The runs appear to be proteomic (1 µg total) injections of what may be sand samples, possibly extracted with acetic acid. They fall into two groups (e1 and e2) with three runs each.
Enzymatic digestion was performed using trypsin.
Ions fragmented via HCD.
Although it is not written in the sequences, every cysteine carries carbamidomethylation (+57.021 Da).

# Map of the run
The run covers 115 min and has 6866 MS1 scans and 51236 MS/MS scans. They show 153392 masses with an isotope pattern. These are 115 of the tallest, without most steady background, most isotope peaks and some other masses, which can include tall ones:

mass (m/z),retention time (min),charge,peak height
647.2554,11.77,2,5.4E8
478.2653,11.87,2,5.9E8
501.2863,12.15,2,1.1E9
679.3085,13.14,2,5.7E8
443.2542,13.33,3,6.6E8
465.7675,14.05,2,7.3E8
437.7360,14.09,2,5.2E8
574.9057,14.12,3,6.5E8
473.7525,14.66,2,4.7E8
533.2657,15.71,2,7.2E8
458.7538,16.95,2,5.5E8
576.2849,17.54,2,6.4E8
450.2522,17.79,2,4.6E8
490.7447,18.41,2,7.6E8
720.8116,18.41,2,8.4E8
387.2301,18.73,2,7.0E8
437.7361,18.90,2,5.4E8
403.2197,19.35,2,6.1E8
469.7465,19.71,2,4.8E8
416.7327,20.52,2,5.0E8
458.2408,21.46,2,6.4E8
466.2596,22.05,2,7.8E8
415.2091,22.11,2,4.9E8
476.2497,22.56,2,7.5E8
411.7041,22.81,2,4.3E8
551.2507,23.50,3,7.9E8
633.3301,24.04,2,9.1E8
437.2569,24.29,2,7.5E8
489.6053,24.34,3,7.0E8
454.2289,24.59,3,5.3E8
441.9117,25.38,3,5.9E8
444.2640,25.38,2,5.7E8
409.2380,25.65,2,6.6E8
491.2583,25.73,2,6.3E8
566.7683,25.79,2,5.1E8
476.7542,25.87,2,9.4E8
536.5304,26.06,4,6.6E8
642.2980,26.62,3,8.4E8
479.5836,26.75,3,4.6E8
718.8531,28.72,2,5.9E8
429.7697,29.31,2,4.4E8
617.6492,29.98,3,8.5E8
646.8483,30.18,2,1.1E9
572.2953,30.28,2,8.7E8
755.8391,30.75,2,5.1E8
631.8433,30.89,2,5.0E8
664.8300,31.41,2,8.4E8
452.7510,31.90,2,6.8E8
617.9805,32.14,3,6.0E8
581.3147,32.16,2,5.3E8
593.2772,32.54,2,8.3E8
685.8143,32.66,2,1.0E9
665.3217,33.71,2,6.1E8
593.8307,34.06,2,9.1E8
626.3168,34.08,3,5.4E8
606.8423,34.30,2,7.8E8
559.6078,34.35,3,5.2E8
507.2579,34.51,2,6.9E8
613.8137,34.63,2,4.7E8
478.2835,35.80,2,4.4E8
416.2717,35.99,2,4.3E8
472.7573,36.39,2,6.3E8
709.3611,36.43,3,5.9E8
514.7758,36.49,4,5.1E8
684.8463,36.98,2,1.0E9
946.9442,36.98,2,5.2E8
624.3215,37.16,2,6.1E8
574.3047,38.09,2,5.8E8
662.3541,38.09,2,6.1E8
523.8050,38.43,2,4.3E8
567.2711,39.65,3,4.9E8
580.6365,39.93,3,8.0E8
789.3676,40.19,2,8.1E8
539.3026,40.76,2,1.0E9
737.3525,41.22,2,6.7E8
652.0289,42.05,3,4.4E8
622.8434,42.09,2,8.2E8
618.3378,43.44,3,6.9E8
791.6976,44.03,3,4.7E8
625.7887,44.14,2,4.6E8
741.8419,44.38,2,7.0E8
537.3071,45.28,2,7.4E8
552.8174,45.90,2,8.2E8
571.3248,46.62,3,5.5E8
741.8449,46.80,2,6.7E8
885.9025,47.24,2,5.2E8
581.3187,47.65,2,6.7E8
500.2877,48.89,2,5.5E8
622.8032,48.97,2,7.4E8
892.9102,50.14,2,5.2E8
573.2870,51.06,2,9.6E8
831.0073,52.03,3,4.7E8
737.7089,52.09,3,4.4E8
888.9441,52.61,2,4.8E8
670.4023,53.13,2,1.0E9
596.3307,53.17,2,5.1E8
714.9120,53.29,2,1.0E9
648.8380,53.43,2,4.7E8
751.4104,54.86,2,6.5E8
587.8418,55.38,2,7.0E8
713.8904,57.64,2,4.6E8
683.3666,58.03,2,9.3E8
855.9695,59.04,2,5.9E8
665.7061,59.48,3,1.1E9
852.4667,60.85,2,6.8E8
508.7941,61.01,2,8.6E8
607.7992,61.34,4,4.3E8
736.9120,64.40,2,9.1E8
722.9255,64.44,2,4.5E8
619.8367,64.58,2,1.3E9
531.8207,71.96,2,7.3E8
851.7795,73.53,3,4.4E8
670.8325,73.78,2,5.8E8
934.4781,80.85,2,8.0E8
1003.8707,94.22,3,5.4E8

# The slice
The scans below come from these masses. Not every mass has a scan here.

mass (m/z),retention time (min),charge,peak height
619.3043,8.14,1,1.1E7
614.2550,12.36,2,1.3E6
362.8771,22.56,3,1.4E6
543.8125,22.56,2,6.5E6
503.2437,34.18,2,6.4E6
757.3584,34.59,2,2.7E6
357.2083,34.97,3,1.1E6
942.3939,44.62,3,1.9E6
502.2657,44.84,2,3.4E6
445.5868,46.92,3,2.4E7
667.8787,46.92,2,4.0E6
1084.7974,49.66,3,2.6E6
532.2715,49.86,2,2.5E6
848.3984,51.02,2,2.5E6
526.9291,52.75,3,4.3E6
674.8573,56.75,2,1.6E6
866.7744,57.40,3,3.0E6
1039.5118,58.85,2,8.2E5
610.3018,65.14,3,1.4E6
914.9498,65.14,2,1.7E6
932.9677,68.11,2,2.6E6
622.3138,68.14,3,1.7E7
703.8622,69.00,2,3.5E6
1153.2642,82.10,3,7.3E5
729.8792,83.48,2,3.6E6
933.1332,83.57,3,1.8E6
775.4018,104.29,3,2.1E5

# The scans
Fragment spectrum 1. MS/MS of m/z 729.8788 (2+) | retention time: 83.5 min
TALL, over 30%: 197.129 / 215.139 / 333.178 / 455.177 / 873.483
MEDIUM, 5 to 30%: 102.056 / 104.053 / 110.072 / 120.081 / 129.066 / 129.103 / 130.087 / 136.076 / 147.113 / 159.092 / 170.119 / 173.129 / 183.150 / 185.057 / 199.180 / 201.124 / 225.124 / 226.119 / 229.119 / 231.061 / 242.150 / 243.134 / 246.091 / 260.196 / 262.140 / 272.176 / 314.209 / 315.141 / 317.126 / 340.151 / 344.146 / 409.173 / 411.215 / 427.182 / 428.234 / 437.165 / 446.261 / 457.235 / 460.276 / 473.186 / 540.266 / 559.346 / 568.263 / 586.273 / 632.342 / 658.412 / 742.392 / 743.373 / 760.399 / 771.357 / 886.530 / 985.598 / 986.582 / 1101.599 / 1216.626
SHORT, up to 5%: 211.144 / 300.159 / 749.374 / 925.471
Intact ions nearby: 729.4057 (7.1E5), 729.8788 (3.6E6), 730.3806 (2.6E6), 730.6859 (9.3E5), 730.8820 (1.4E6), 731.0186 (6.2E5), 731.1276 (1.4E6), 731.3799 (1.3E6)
Top candidate: EIDDLLQWIADK 99%
Assignments:
mz,ion
102.056,a_1+
129.103,y_1-H2O+
130.087,y_1-NH3+
147.113,y_1+
159.092,W immonium
201.124,int. ID-CO
215.139,a_2+
225.124,b_2-H2O+
229.119,int. ID
231.061,int. DD
242.150,int. LQ
243.134,b_2+
262.140,y_2+
333.178,y_3+
340.151,b_3-H2O+
344.146,int. IDD
446.261,y_4+
455.177,b_4-H2O+
473.186,b_4+
568.263,b_5-H2O+
586.273,b_5+
632.342,y_5+
742.392,y_6-H2O+
743.373,y_6-NH3+
760.399,y_6+
873.483,y_7+
1101.599,y_9+
1216.626,y_10+
Probable co-eluting peptide: GVMNAVEVVVAELK [z=2] - y_2+ 260.196, y_4+ 460.276, y_5+ 559.346, y_6+ 658.412, y_8+ 886.530, y_9+ 985.598

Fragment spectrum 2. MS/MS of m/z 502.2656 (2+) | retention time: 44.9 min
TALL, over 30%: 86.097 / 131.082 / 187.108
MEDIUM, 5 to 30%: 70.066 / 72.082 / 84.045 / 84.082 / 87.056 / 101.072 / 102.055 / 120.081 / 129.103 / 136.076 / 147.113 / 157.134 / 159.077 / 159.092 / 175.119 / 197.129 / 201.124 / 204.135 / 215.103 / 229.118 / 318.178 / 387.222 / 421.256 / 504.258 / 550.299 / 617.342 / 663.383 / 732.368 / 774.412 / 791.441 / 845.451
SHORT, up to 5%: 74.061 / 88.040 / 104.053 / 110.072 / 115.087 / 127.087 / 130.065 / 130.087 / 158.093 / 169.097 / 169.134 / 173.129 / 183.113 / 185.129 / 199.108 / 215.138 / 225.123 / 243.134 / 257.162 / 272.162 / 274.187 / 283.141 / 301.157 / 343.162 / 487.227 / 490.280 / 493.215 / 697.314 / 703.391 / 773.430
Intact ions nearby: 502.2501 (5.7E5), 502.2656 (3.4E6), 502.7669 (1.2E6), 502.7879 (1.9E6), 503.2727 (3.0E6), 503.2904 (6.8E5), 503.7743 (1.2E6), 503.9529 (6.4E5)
Top candidate: SALDLWNGK 99%
Assignments:
mz,ion
84.082,K-NH3 immonium
86.097,L/I immonium
87.056,N immonium
88.040,D immonium
129.103,y_1-H2O+
130.087,y_1-NH3+
131.082,a_2+
147.113,y_1+
157.134,int. AL-CO
159.077,b_2+
159.092,W immonium
185.129,int. AL
187.108,y_2-NH3+
201.124,int. LD-CO
204.135,y_2+
229.118,int. LD
272.162,b_3+
318.178,y_3+
487.227,y_4-NH3+
504.258,y_4+
617.342,y_5+
732.368,y_6+
845.451,y_7+

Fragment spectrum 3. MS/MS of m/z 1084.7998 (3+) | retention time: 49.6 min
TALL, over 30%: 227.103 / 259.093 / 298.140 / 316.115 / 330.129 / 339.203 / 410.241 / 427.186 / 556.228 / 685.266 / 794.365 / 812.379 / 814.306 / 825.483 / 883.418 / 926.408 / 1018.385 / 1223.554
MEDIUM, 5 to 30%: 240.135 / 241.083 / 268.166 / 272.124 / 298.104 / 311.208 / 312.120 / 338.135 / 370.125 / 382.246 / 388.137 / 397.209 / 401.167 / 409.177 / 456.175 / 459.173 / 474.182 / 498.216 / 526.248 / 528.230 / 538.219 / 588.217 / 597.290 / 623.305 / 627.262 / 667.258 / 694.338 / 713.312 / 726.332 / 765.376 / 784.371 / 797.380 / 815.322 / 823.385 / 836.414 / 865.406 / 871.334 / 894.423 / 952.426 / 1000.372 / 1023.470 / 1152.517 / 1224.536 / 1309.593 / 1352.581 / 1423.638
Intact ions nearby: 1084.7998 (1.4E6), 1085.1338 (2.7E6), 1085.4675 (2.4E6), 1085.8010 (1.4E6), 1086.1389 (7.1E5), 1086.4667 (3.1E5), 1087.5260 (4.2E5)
Top candidate: AEDSAPAAVAPEAEPVAEEAEAEPEAEEEEGE 60%
Assignments:
mz,ion
240.135,int. APA
268.166,int. VAP
272.124,int. AEA
298.104,b_3-H2O+
298.140,int. APE
312.120,int. EAE-H2O
316.115,b_3+
330.129,int. EAE
339.203,int. PAAV
370.125,int. EEE-H2O
388.137,int. EEE
397.209,int. VAPE
401.167,int. AEEA
410.241,int. PAAVA
427.186,int. PEAE
456.175,b_5-H2O+
459.173,int. EEAE
474.182,b_5+
526.248,int. PVAEE
556.228,int. PEAEE
597.290,int. PVAEEA
623.305,int. PEAEPV
685.266,int. PEAEEE
713.312,b_8+
794.365,b_9-H2O+
812.379,b_9+
865.406,b_10-H2O+
883.418,b_10+
1000.372,y_9-H2O+
1018.385,y_9+
1309.593,b_14+

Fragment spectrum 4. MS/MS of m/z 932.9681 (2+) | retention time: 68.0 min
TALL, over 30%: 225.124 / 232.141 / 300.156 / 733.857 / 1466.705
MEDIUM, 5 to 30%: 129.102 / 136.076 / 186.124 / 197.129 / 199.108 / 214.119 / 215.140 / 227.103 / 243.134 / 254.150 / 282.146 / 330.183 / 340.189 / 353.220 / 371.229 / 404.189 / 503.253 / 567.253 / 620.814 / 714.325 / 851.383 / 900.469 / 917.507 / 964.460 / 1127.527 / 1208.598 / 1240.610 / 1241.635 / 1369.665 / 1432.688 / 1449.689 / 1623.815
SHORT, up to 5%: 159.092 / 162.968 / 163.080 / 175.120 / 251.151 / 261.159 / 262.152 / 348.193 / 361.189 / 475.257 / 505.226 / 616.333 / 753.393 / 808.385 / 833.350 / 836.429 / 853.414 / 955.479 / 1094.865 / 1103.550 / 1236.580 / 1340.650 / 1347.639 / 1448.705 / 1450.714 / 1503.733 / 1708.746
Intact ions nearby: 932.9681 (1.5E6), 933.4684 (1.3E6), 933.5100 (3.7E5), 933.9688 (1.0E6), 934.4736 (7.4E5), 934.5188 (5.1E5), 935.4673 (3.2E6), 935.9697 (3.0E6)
Top candidate: ELGVPELYLHFYGDGR 99%
Assignments:
mz,ion
136.076,Y immonium
175.120,y_1+
197.129,int. VP
199.108,int. PE-CO
215.140,a_2+
225.124,b_2-H2O+
227.103,int. PE
232.141,y_2+
243.134,b_2+
251.151,int. LH
254.150,int. GVP
282.146,b_3-H2O+
300.156,b_3+
340.189,int. PEL
404.189,y_4+
503.253,int. PELY
567.253,y_5+
616.333,int. PELYL
620.814,y_10++
714.325,y_6+
733.857,y_12++
753.393,int. PELYLH
808.385,b_14-H2O++
851.383,y_7+
964.460,y_8+
1127.527,y_9+
1240.610,y_10+
1369.665,y_11+
1448.705,y_12-H2O+
1449.689,y_12-NH3+
1466.705,y_12+

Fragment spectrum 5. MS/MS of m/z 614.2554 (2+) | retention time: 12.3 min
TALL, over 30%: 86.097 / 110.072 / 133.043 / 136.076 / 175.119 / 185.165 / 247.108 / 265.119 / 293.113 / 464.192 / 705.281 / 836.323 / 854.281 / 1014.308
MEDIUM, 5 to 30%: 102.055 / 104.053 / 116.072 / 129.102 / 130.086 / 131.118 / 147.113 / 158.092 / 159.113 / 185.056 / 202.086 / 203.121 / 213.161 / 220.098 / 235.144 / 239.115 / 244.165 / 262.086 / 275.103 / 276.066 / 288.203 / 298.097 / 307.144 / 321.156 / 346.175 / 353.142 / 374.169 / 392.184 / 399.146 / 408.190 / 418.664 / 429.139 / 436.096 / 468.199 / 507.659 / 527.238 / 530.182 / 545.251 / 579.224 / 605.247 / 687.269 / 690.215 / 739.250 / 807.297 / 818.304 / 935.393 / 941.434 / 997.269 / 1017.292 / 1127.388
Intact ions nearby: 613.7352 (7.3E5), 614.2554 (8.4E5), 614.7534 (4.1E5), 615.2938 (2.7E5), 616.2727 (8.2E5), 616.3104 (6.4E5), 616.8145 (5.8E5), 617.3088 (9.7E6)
Top candidate: EYVMCHTCK 99%
Assignments:
mz,ion
102.055,a_1+
104.053,M immonium
110.072,H immonium
129.102,y_1-H2O+
130.086,y_1-NH3+
133.043,C(cam) immonium
136.076,Y immonium
147.113,y_1+
239.115,int. HT
262.086,int. TC
265.119,a_2+
275.103,b_2-H2O+
293.113,b_2+
298.097,int. CH
307.144,y_2+
353.142,y_5++
374.169,b_3-H2O+
392.184,b_3+
399.146,int. CHT
408.190,y_3+
418.664,y_6++
429.139,int. MCH
468.199,y_7++
527.238,y_4-H2O+
530.182,int. MCHT
545.251,y_4+
605.247,precursor-H2O++
687.269,y_5-H2O+
705.281,y_5+
818.304,y_6-H2O+
836.323,y_6+
935.393,y_7+

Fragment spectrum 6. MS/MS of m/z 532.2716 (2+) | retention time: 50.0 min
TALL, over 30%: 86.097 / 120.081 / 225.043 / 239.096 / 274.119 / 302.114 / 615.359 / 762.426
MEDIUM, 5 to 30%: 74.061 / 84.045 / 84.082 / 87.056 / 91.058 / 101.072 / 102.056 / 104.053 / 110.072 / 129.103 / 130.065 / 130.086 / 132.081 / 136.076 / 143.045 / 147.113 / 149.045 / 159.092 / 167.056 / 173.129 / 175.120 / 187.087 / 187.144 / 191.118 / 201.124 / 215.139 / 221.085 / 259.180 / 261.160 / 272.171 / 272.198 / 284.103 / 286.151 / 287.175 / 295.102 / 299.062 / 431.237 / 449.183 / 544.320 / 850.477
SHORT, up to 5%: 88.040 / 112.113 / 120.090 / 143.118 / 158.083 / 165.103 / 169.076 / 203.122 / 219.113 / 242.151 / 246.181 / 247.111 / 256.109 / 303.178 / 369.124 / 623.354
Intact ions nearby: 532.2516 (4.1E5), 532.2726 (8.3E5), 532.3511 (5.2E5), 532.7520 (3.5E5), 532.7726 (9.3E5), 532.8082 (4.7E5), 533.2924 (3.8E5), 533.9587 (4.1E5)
Top candidate: DWFAIQQR 99%
Assignments:
mz,ion
84.045,Q-NH3 immonium
86.097,L/I immonium
88.040,a_1+
101.072,Q immonium
120.081,F immonium
159.092,W immonium
175.120,y_1+
191.118,int. FA-CO
219.113,int. FA
242.151,int. IQ
274.119,a_2+
284.103,b_2-H2O+
286.151,y_2-NH3+
302.114,b_2+
303.178,y_2+
431.237,y_3+
449.183,b_3+
544.320,y_4+
615.359,y_5+
762.426,y_6+

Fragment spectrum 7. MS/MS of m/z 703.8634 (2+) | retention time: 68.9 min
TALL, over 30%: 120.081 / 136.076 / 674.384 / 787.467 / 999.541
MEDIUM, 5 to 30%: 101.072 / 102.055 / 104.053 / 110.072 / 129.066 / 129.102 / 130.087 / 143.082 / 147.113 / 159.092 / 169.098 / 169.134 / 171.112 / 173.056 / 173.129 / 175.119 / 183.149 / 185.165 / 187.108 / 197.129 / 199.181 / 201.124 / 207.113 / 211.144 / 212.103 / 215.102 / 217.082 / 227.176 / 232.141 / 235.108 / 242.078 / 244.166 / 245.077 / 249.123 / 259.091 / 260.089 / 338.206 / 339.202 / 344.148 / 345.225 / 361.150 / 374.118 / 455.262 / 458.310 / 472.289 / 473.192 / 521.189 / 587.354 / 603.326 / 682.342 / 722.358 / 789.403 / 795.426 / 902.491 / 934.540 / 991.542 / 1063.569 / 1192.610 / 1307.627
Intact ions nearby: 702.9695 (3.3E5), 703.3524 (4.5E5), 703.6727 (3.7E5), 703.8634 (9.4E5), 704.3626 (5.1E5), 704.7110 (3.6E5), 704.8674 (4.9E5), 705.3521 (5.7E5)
Top candidate: VDEEFISEIIGR 99%
Assignments:
mz,ion
102.055,E immonium
120.081,F immonium
175.119,y_1+
187.108,a_2+
215.102,b_2+
232.141,y_2+
344.148,b_3+
345.225,y_3+
374.118,int. DEE
458.310,y_4+
473.192,b_4+
521.189,int. DEEF
587.354,y_5+
674.384,y_6+
787.467,y_7+
934.540,y_8+
1063.569,y_9+
1192.610,y_10+
1307.627,y_11+

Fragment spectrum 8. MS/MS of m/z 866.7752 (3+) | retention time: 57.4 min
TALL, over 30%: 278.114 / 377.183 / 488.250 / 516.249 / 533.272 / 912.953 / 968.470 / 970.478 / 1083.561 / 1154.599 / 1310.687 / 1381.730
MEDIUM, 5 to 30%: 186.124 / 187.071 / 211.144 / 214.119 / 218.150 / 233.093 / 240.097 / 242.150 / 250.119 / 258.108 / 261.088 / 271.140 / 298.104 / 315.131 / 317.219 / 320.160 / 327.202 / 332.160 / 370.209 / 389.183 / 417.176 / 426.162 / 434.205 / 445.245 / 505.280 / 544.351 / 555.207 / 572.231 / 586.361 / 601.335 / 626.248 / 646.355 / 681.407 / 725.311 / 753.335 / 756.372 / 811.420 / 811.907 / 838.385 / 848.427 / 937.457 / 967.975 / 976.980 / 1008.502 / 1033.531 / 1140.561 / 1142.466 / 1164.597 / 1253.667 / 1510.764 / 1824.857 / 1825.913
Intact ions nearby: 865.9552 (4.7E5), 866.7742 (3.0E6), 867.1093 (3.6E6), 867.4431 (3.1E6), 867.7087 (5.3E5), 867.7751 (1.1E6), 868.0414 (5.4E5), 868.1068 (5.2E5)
Top candidate: GVYNVIQGEQEAGVALCEHNLVAK 99%
Assignments:
mz,ion
186.124,int. NV-CO
187.071,int. GE
214.119,int. NV
218.150,y_2+
240.097,int. EQ-H2O
242.150,int. IQ
250.119,int. YN-CO
258.108,int. EQ
278.114,int. YN
315.131,int. QGE
317.219,y_3+
320.160,b_3+
327.202,int. NVI
377.183,int. VYN
417.176,b_4-NH3+
434.205,b_4+
505.280,a_5+
516.249,b_5-NH3+
533.272,b_5+
544.351,y_5+
646.355,b_6+
681.407,y_6+
912.953,y_17++
967.975,y_18-H2O++
968.470,y_18-NH3++
970.478,y_8+
976.980,y_18++
1033.531,y_19++
1083.561,y_9+
1154.599,y_10+
1253.667,y_11+
1310.687,y_12+
1381.730,y_13+
1510.764,y_14+

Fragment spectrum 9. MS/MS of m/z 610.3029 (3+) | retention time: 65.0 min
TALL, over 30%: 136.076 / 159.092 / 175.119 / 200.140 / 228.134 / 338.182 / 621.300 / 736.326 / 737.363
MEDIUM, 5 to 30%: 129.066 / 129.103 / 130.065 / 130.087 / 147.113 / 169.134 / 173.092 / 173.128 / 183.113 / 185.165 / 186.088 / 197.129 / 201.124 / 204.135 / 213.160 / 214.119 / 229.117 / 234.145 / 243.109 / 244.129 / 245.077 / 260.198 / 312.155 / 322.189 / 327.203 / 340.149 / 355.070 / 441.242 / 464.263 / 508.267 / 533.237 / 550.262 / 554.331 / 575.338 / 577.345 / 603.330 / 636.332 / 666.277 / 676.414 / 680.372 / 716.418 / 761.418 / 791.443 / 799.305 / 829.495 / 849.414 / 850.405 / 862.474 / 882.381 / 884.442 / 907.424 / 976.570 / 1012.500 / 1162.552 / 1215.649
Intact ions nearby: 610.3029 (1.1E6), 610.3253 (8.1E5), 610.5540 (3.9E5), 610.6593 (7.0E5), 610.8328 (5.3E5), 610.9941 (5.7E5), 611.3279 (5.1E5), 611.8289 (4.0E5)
Top candidate: VLESAESTQFTQWFR 99%
Assignments:
mz,ion
159.092,W immonium
175.119,y_1+
185.165,a_2+
213.160,b_2+
322.189,y_2+
508.267,y_3+
636.332,y_4+
884.442,y_6+
1012.500,y_7+
Probable co-eluting peptide: EDIADVIAFAR [z=2] - b_2+ 245.077, y_4+ 464.263, y_5+ 577.345, y_6+ 676.414, y_7+ 791.443, y_8+ 862.474

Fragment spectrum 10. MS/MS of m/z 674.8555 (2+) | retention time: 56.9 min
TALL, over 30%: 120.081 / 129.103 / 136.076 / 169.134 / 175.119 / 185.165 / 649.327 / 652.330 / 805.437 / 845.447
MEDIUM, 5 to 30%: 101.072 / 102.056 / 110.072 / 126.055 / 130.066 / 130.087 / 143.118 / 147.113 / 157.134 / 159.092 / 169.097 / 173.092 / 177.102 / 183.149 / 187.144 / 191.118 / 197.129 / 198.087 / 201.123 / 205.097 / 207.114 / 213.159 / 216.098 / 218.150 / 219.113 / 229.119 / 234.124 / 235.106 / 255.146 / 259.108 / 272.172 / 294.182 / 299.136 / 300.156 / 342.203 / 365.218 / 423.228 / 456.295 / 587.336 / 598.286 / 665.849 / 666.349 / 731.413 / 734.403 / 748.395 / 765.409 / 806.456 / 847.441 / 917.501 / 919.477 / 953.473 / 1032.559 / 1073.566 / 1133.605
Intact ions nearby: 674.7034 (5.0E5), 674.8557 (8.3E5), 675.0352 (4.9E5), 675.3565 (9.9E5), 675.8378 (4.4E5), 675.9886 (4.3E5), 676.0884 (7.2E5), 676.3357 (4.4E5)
Top candidate: QSTLNAFMALPR 99%
Assignments:
mz,ion
101.072,a_1+
120.081,F immonium
175.119,y_1+
198.087,b_2-H2O+
216.098,b_2+
255.146,y_2-NH3+
272.172,y_2+
299.136,b_3-H2O+
456.295,y_4+
587.336,y_5+
598.286,b_6-NH3+
665.849,precursor-H2O++
666.349,precursor-NH3++
734.403,y_6+
805.437,y_7+
919.477,y_8+
1032.559,y_9+
1133.605,y_10+

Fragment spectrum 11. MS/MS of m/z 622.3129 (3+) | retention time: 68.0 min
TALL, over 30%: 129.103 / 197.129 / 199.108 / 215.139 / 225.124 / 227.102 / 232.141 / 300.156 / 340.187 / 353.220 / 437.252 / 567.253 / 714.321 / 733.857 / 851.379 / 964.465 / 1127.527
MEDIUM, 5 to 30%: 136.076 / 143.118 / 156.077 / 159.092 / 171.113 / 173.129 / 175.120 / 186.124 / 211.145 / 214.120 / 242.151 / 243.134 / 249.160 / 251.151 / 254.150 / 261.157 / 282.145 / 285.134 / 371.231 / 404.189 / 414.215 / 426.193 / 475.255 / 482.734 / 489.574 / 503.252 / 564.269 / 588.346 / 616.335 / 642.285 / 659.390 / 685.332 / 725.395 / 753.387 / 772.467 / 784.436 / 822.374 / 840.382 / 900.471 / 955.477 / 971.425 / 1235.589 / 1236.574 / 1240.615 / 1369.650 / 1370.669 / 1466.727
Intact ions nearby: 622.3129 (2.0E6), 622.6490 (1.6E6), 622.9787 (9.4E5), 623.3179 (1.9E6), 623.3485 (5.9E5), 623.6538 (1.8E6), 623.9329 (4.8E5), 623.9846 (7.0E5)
Same neutral mass as scan 4, at another charge and at about the same time. Recurring here: scan 4's y_5+, y_6+, y_7+, y_8+, y_9+, y_10+, y_11+ and y_12++.
Top candidate: ELGVPELYLHFYGDGR 99%
Assignments:
mz,ion
136.076,Y immonium
143.118,int. LG-CO
171.113,int. LG
175.120,y_1+
197.129,int. VP
199.108,int. PE-CO
215.139,a_2+
225.124,b_2-H2O+
227.102,int. PE
232.141,y_2+
243.134,b_2+
251.151,int. LH
254.150,int. GVP
282.145,b_3-H2O+
285.134,int. HF
300.156,b_3+
340.187,int. PEL
404.189,y_4+
414.215,int. YLH
426.193,y_7++
482.734,y_8++
503.252,int. PELY
564.269,y_9++
567.253,y_5+
616.335,int. PELYL
685.332,y_11++
714.321,y_6+
733.857,y_12++
851.379,y_7+
964.465,y_8+
1127.527,y_9+
1240.615,y_10+
1369.650,y_11+

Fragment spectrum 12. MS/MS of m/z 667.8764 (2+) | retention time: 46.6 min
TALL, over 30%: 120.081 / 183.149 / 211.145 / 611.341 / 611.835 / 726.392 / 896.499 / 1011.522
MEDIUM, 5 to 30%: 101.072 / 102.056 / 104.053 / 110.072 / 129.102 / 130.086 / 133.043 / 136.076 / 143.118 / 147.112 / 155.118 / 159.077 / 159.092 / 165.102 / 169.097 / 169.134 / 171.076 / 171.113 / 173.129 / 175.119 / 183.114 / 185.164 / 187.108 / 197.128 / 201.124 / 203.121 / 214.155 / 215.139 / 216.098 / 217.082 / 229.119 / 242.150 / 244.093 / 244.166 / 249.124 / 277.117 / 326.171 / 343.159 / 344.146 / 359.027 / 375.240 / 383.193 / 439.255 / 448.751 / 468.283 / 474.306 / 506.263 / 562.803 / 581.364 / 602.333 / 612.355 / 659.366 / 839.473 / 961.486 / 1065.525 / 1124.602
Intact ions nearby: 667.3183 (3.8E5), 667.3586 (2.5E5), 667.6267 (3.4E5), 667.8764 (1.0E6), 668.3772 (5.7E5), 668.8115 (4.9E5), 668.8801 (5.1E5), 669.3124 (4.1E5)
Top candidate: LPLDGIDHVSIR 99%
Assignments:
mz,ion
110.072,H immonium
143.118,int. GI-CO
169.097,int. VS-H2O
171.113,int. GI
173.129,int. SI-CO
175.119,y_1+
183.114,int. SI-H2O
183.149,a_2+
187.108,int. VS
201.124,int. SI
211.145,b_2+
229.119,int. LD
326.171,int. PLD
375.240,y_3+
383.193,int. PLDG
439.255,b_4+
448.751,y_8++
474.306,y_4+
506.263,y_9++
562.803,y_10++
602.333,y_11-H2O++
611.341,y_11++
659.366,precursor-NH3++
726.392,y_6+
839.473,y_7+
896.499,y_8+
1011.522,y_9+
1124.602,y_10+

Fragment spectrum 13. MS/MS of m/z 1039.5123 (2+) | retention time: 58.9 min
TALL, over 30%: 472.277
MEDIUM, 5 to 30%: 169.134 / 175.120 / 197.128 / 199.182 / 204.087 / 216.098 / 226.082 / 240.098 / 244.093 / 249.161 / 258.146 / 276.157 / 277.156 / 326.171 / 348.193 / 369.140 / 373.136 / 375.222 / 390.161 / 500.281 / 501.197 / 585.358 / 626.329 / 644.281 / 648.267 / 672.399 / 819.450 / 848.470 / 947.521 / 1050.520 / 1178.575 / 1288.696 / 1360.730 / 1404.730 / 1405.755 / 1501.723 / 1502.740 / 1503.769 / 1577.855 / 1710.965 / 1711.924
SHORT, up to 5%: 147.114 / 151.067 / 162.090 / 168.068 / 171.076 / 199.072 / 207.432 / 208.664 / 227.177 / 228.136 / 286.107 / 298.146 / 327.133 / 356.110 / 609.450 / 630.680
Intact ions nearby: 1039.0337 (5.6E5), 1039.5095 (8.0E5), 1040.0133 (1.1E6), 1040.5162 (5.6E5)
Top candidate: NEEQFAANNLQFSIPVEK 99%
Assignments:
mz,ion
147.114,y_1+
169.134,int. PV-CO
197.128,int. PV
216.098,a_2+
226.082,b_2-H2O+
228.136,int. NL
244.093,b_2+
258.146,y_2-H2O+
276.157,y_2+
326.171,int. PVE
348.193,int. FSI
356.110,b_3-NH3+
373.136,b_3+
375.222,y_3+
472.277,y_4+
501.197,b_4+
585.358,y_5+
648.267,b_5+
672.399,y_6+
819.450,y_7+
947.521,y_8+
1288.696,y_11+
1577.855,y_14+

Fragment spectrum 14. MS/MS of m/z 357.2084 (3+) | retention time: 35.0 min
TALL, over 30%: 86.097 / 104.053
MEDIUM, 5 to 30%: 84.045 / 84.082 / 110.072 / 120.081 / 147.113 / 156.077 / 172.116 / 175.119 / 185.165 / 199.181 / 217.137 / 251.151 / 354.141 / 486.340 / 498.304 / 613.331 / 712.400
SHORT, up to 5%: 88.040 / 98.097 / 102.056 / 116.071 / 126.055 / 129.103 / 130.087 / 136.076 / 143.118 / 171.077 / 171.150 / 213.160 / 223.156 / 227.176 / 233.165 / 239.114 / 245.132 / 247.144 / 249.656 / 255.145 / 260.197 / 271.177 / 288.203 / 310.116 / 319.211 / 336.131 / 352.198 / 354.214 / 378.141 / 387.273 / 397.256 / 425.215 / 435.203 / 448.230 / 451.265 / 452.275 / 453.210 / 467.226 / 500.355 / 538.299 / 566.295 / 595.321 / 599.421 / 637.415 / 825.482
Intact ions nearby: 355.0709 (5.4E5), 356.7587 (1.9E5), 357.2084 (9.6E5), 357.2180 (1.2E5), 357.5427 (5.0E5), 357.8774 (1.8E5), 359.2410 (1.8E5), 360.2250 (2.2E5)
Top candidate: MLLVDTHLK 99%
Assignments:
mz,ion
84.082,K-NH3 immonium
86.097,L/I immonium
88.040,D immonium
104.053,M immonium
110.072,H immonium
129.103,y_1-H2O+
130.087,y_1-NH3+
147.113,y_1+
185.165,int. LV-CO
199.181,int. LL-CO
213.160,int. LV
217.137,a_2+
223.156,int. HL-CO
227.176,int. LL
239.114,int. TH
245.132,b_2+
249.656,y_4++
251.151,int. HL
260.197,y_2+
336.131,int. DTH-H2O
352.198,int. THL
354.141,int. DTH
397.256,y_3+
453.210,int. VDTH
467.226,int. DTHL
498.304,y_4+
595.321,y_5-H2O+
613.331,y_5+
712.400,y_6+
825.482,y_7+

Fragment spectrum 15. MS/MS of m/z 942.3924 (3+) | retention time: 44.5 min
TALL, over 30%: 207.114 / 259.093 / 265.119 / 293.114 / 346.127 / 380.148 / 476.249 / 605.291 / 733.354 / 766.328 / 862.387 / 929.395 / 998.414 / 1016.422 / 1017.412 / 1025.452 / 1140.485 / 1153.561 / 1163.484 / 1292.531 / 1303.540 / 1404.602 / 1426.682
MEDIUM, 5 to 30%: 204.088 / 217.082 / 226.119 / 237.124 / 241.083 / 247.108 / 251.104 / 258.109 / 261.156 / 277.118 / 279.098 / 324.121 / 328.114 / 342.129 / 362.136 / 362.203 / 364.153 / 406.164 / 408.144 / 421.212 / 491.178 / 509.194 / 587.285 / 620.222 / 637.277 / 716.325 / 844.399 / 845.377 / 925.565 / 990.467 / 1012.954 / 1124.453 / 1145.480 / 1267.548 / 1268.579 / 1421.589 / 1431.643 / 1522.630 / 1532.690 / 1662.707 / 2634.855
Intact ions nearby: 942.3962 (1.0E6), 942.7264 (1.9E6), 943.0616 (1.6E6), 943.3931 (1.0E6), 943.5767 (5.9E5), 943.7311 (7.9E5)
Top candidate: KYESEEYSFEETYDYEQENTNK 99%
Assignments:
mz,ion
217.082,int. ES
237.124,int. TY-CO
241.083,int. EE-H2O
247.108,int. TY-H2O
251.104,int. YS
258.109,int. EQ
259.093,int. EE
261.156,y_2+
265.119,int. TY
277.118,int. FE
279.098,int. YD
293.114,int. YE
328.114,int. ESE-H2O
346.127,int. ESE
362.136,int. YES-H2O
362.203,y_3+
364.153,int. SFE
380.148,int. YES
406.164,int. FEE
408.144,int. DYE
421.212,b_3+
476.249,y_4+
587.285,y_5-H2O+
605.291,y_5+
637.277,b_5+
716.325,y_6-NH3+
733.354,y_6+
766.328,b_6+
845.377,y_7-NH3+
862.387,y_7+
929.395,b_7+
998.414,b_8-H2O+
1016.422,b_8+
1025.452,y_8+
1140.485,y_9+
1145.480,b_9-H2O+
1163.484,b_9+
1292.531,b_10+
1303.540,y_10+
1404.602,y_11+
1421.589,b_11+
1522.630,b_12+
1662.707,y_13+

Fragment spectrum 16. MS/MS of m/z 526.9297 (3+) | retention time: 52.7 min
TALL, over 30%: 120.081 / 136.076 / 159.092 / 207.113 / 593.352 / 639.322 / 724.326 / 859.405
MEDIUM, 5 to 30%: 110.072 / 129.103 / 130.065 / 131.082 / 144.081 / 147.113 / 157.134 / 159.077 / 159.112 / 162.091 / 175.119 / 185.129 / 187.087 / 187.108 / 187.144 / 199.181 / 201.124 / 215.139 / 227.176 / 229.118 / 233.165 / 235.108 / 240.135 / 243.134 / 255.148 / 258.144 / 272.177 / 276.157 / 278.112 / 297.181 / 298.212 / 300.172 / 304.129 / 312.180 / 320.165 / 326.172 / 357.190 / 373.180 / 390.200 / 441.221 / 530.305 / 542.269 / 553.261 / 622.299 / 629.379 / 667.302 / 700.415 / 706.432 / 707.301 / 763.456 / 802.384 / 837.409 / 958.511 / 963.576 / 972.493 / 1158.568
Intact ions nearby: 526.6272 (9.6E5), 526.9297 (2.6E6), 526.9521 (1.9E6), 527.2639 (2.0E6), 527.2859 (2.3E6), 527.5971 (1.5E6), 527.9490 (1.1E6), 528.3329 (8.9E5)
Top candidate: SFSVWLGYPTEHR 99%
Assignments:
mz,ion
110.072,H immonium
120.081,F immonium
136.076,Y immonium
159.092,W immonium
159.112,int. SV-CO
175.119,y_1+
187.108,int. SV
207.113,a_2+
235.108,b_2+
272.177,int. WL-CO
300.172,int. WL
304.129,b_3-H2O+
312.180,y_2+
320.165,y_5++
357.190,int. WLG
441.221,y_3+
542.269,y_4+
622.299,y_5-NH3+
639.322,y_5+
802.384,y_6+
859.405,y_7+
972.493,y_8+
1158.568,y_9+
Probable co-eluting peptide: ASVDIESLGIPAHLR [z=3] - b_2+ 159.077, b_3+ 258.144, y_5+ 593.352, y_6+ 706.432, y_7+ 763.456, y_9+ 963.576

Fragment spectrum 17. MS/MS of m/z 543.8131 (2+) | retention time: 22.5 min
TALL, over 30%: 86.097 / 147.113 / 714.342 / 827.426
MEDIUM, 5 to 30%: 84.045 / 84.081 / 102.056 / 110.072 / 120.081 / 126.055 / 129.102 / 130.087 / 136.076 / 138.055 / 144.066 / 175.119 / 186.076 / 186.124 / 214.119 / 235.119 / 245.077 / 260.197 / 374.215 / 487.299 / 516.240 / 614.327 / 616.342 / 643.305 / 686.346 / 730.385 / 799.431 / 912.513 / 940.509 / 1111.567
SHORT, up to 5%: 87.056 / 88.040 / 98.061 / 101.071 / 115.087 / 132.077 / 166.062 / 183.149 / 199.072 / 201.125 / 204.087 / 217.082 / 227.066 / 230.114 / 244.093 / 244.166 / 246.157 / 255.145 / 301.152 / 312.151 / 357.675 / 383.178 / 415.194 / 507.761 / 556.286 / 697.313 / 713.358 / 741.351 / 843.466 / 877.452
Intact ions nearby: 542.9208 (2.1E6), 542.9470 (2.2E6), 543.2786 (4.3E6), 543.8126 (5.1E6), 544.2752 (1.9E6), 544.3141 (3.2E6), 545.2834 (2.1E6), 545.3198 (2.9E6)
Top candidate: REEEVALLK 99%
Assignments:
mz,ion
84.045,E-H2O immonium
84.081,K-NH3 immonium
86.097,L/I immonium
102.056,E immonium
129.102,y_1-H2O+
130.087,y_1-NH3+
147.113,y_1+
260.197,y_2+
357.675,b_6++
415.194,b_3+
643.305,b_5+
686.346,a_6+
697.313,b_6-NH3+
714.342,b_6+
799.431,a_7+
827.426,b_7+
912.513,y_8-H2O+
940.509,b_8+

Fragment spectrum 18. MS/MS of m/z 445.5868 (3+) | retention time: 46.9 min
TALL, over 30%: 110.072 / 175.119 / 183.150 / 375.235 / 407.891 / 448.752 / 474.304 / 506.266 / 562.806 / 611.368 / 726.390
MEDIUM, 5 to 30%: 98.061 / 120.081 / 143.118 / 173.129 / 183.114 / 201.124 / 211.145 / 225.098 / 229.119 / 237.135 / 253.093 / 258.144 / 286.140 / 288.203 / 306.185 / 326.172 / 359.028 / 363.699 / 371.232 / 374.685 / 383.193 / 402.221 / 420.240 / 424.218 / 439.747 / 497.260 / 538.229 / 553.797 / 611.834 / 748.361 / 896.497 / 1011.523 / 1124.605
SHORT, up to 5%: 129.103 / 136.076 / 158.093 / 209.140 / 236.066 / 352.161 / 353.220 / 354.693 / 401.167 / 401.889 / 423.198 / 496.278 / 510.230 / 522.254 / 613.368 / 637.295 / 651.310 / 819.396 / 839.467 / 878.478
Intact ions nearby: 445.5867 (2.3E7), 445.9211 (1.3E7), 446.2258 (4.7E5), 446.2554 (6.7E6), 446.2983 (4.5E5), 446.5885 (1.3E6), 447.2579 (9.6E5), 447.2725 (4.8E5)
Same neutral mass as scan 12, in a different charge state and at about the same time. Recurring here: that scan's y_6+, y_7+, y_8+, y_8++, y_9+, y_9++, y_10+ and y_10++.
Top candidate: LPLDGIDHVSIR 99%
Assignments:
mz,ion
110.072,H immonium
158.093,y_1-NH3+
173.129,int. SI-CO
175.119,y_1+
183.114,int. SI-H2O
183.150,a_2+
201.124,int. SI
209.140,int. HV-CO
211.145,b_2+
225.098,int. DH-CO
229.119,int. LD
237.135,int. HV
253.093,int. DH
286.140,int. LDG
288.203,y_2+
306.185,y_5++
326.172,int. PLD
352.161,int. DHV
354.693,y_6-H2O++
363.699,y_6++
375.235,y_3+
383.193,int. PLDG
401.167,int. DGID
407.891,y_11+++
420.240,y_7++
423.198,int. GIDH
439.747,y_8-H2O++
448.752,y_8++
474.304,y_4+
496.278,b_5+
497.260,y_9-H2O++
506.266,y_9++
553.797,y_10-H2O++
562.806,y_10++
611.368,y_5+
726.390,y_6+
839.467,y_7+
878.478,y_8-H2O+
896.497,y_8+
1011.523,y_9+
1124.605,y_10+

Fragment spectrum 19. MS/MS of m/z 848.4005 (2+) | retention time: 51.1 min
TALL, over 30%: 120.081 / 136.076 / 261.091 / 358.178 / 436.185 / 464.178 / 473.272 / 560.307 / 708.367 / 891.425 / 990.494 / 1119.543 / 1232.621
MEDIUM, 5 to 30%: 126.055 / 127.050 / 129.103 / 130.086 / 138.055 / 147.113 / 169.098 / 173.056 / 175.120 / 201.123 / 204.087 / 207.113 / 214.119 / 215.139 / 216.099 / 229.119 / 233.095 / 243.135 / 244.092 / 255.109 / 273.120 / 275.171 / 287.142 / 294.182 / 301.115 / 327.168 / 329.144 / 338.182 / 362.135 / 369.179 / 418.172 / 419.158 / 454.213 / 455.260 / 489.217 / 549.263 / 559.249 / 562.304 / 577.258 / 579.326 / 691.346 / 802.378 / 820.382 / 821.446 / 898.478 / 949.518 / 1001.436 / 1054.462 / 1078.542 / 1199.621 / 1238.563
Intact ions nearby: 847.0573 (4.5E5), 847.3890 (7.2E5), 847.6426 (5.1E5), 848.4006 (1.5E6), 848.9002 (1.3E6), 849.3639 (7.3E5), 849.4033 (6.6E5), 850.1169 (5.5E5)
Top candidate: N(+0.98)GAGYLEVAEMSPTQK 99%
Assignments:
mz,ion
129.103,y_1-H2O+
130.086,y_1-NH3+
136.076,Y immonium
147.113,y_1+
173.056,b_2+
201.123,int. EV-CO
215.139,int. LE-CO
216.099,a_3+
229.119,int. EV
233.095,int. EM-CO
243.135,int. LE
244.092,b_3+
261.091,int. EM
273.120,a_4+
275.171,y_2+
301.115,b_4+
327.168,int. PTQ
419.158,int. AEMS
436.185,a_5+
455.260,y_4-H2O+
464.178,b_5+
473.272,y_4+
549.263,a_6+
559.249,b_6-H2O+
560.307,y_5+
577.258,b_6+
691.346,y_6+
802.378,y_7-H2O+
820.382,y_7+
891.425,y_8+
990.494,y_9+
1119.543,y_10+
1232.621,y_11+

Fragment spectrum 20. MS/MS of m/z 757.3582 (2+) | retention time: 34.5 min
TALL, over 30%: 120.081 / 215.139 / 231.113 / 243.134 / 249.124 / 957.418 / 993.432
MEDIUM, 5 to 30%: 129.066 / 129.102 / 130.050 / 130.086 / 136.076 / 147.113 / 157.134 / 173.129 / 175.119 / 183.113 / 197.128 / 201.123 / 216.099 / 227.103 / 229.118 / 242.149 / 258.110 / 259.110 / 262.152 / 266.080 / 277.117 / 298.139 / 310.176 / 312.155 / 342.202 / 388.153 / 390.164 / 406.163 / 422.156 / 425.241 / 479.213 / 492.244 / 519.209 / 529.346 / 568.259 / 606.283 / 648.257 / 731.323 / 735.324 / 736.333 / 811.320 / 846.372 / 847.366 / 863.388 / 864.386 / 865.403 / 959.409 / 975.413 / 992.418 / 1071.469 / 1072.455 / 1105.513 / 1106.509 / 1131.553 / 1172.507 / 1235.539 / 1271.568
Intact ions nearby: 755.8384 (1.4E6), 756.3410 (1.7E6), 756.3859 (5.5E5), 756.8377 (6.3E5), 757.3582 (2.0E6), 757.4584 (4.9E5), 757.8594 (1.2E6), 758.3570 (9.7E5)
Top candidate: LEVTNPEYEEYK 99%
Assignments:
mz,ion
129.102,y_1-H2O+
130.086,y_1-NH3+
136.076,Y immonium
147.113,y_1+
215.139,a_2+
243.134,b_2+
310.176,y_2+
342.202,b_3+
390.164,int. PEY
422.156,int. EYE
425.241,b_4-H2O+
479.213,y_7++
519.209,int. PEYE
568.259,y_4+
731.323,y_5+
957.418,y_7+
1071.469,y_8+
1172.507,y_9+
1271.568,y_10+
Probable co-eluting peptide: EFELEQENTESR [z=2] - y_1+ 175.119, y_2+ 262.152, b_2+ 277.117, b_3+ 406.163, y_5+ 606.283, y_6+ 735.324, y_7+ 863.388, y_9+ 1105.513

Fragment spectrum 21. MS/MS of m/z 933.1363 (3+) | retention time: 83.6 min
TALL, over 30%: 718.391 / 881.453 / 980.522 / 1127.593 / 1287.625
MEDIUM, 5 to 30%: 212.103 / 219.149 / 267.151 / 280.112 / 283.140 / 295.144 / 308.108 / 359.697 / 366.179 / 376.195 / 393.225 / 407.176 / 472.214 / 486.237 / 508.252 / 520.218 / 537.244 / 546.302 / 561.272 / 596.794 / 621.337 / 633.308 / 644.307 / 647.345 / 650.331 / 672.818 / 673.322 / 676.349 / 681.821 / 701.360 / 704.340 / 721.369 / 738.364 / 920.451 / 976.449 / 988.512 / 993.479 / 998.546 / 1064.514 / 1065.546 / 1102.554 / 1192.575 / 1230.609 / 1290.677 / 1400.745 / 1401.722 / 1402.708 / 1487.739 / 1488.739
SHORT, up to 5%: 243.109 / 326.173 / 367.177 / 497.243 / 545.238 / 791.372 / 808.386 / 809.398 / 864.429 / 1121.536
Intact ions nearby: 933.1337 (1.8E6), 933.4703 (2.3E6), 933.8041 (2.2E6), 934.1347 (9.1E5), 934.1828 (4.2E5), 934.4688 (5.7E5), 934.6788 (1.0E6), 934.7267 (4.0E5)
Top candidate: DAPNFPGLALVWNTAQNGGNLTAVSNR 90%
Assignments:
mz,ion
376.195,y_3+
545.238,b_5+
546.302,y_5+
647.345,y_6+
988.512,y_10+
1102.554,y_11+
1230.609,y_12+
1402.708,y_14+

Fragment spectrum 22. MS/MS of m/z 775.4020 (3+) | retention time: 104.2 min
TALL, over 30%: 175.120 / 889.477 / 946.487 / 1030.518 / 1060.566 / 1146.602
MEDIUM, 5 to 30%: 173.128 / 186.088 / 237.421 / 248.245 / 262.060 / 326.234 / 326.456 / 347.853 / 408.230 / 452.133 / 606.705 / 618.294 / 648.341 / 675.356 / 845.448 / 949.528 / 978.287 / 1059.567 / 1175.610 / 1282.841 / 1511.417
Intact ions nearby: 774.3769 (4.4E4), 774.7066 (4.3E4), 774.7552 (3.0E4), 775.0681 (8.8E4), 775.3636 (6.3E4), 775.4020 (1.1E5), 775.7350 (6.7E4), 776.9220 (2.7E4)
Top candidate: no peptide assigned

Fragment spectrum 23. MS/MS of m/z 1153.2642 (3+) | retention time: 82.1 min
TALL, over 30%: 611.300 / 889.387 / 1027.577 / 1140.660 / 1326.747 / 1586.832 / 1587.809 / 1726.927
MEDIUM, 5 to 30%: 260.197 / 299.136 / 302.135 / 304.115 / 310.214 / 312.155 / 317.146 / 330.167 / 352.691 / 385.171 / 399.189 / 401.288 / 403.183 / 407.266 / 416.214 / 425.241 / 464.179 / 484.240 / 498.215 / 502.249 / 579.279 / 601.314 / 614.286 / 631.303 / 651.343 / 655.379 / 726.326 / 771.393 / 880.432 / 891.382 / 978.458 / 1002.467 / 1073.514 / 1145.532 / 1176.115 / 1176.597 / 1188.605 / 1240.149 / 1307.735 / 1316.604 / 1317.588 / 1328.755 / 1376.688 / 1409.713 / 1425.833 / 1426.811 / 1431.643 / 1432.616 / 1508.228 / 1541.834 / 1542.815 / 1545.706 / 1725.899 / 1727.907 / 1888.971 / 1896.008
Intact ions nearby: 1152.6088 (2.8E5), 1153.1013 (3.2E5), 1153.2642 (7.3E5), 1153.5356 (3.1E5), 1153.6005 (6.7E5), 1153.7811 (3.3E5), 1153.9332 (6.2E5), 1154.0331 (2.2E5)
Top candidate: DLTIGYDNSKPDN(+0.98)KPVLPLSTSSEMVTFFLK 50%; else DLTIGYDNSKPDNKPVLPLSTSSEMVTFFLK at M+1 35%
Assignments (best match):
mz,ion
260.197,y_2+
312.155,b_3-H2O+
330.167,b_3+
407.266,y_3+
425.241,b_4-H2O+
655.379,y_5+
1176.115,y_21++
1188.605,y_10+
1240.149,y_22++
1376.688,y_12+
1508.228,y_27++
1545.706,b_14-NH3+
1586.832,y_14+
1896.008,y_17+

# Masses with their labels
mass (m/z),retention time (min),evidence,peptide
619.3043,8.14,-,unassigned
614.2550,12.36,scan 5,EYVMCHTCK
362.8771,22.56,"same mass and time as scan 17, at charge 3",REEEVALLK
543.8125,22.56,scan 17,REEEVALLK
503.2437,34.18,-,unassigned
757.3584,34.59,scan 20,LEVTNPEYEEYK
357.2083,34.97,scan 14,MLLVDTHLK
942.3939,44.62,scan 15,KYESEEYSFEETYDYEQENTNK
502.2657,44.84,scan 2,SALDLWNGK
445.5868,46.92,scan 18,LPLDGIDHVSIR
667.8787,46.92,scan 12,LPLDGIDHVSIR
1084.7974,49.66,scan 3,AEDSAPAAVAPEAEPVAEEAEAEPEAEEEEGE (uncertain)
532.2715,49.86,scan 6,DWFAIQQR
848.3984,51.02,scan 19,N(+0.98)GAGYLEVAEMSPTQK
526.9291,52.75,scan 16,SFSVWLGYPTEHR
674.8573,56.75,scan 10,QSTLNAFMALPR
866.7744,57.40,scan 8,GVYNVIQGEQEAGVALCEHNLVAK
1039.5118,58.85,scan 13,NEEQFAANNLQFSIPVEK
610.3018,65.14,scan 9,VLESAESTQFTQWFR
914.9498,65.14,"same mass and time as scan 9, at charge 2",VLESAESTQFTQWFR
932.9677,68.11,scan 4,ELGVPELYLHFYGDGR
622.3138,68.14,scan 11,ELGVPELYLHFYGDGR
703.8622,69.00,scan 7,VDEEFISEIIGR
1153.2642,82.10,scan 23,DLTIGYDNSKPDN(+0.98)KPVLPLSTSSEMVTFFLK (uncertain)
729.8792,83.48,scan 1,EIDDLLQWIADK
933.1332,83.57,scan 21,DAPNFPGLALVWNTAQNGGNLTAVSNR
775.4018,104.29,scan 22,unassigned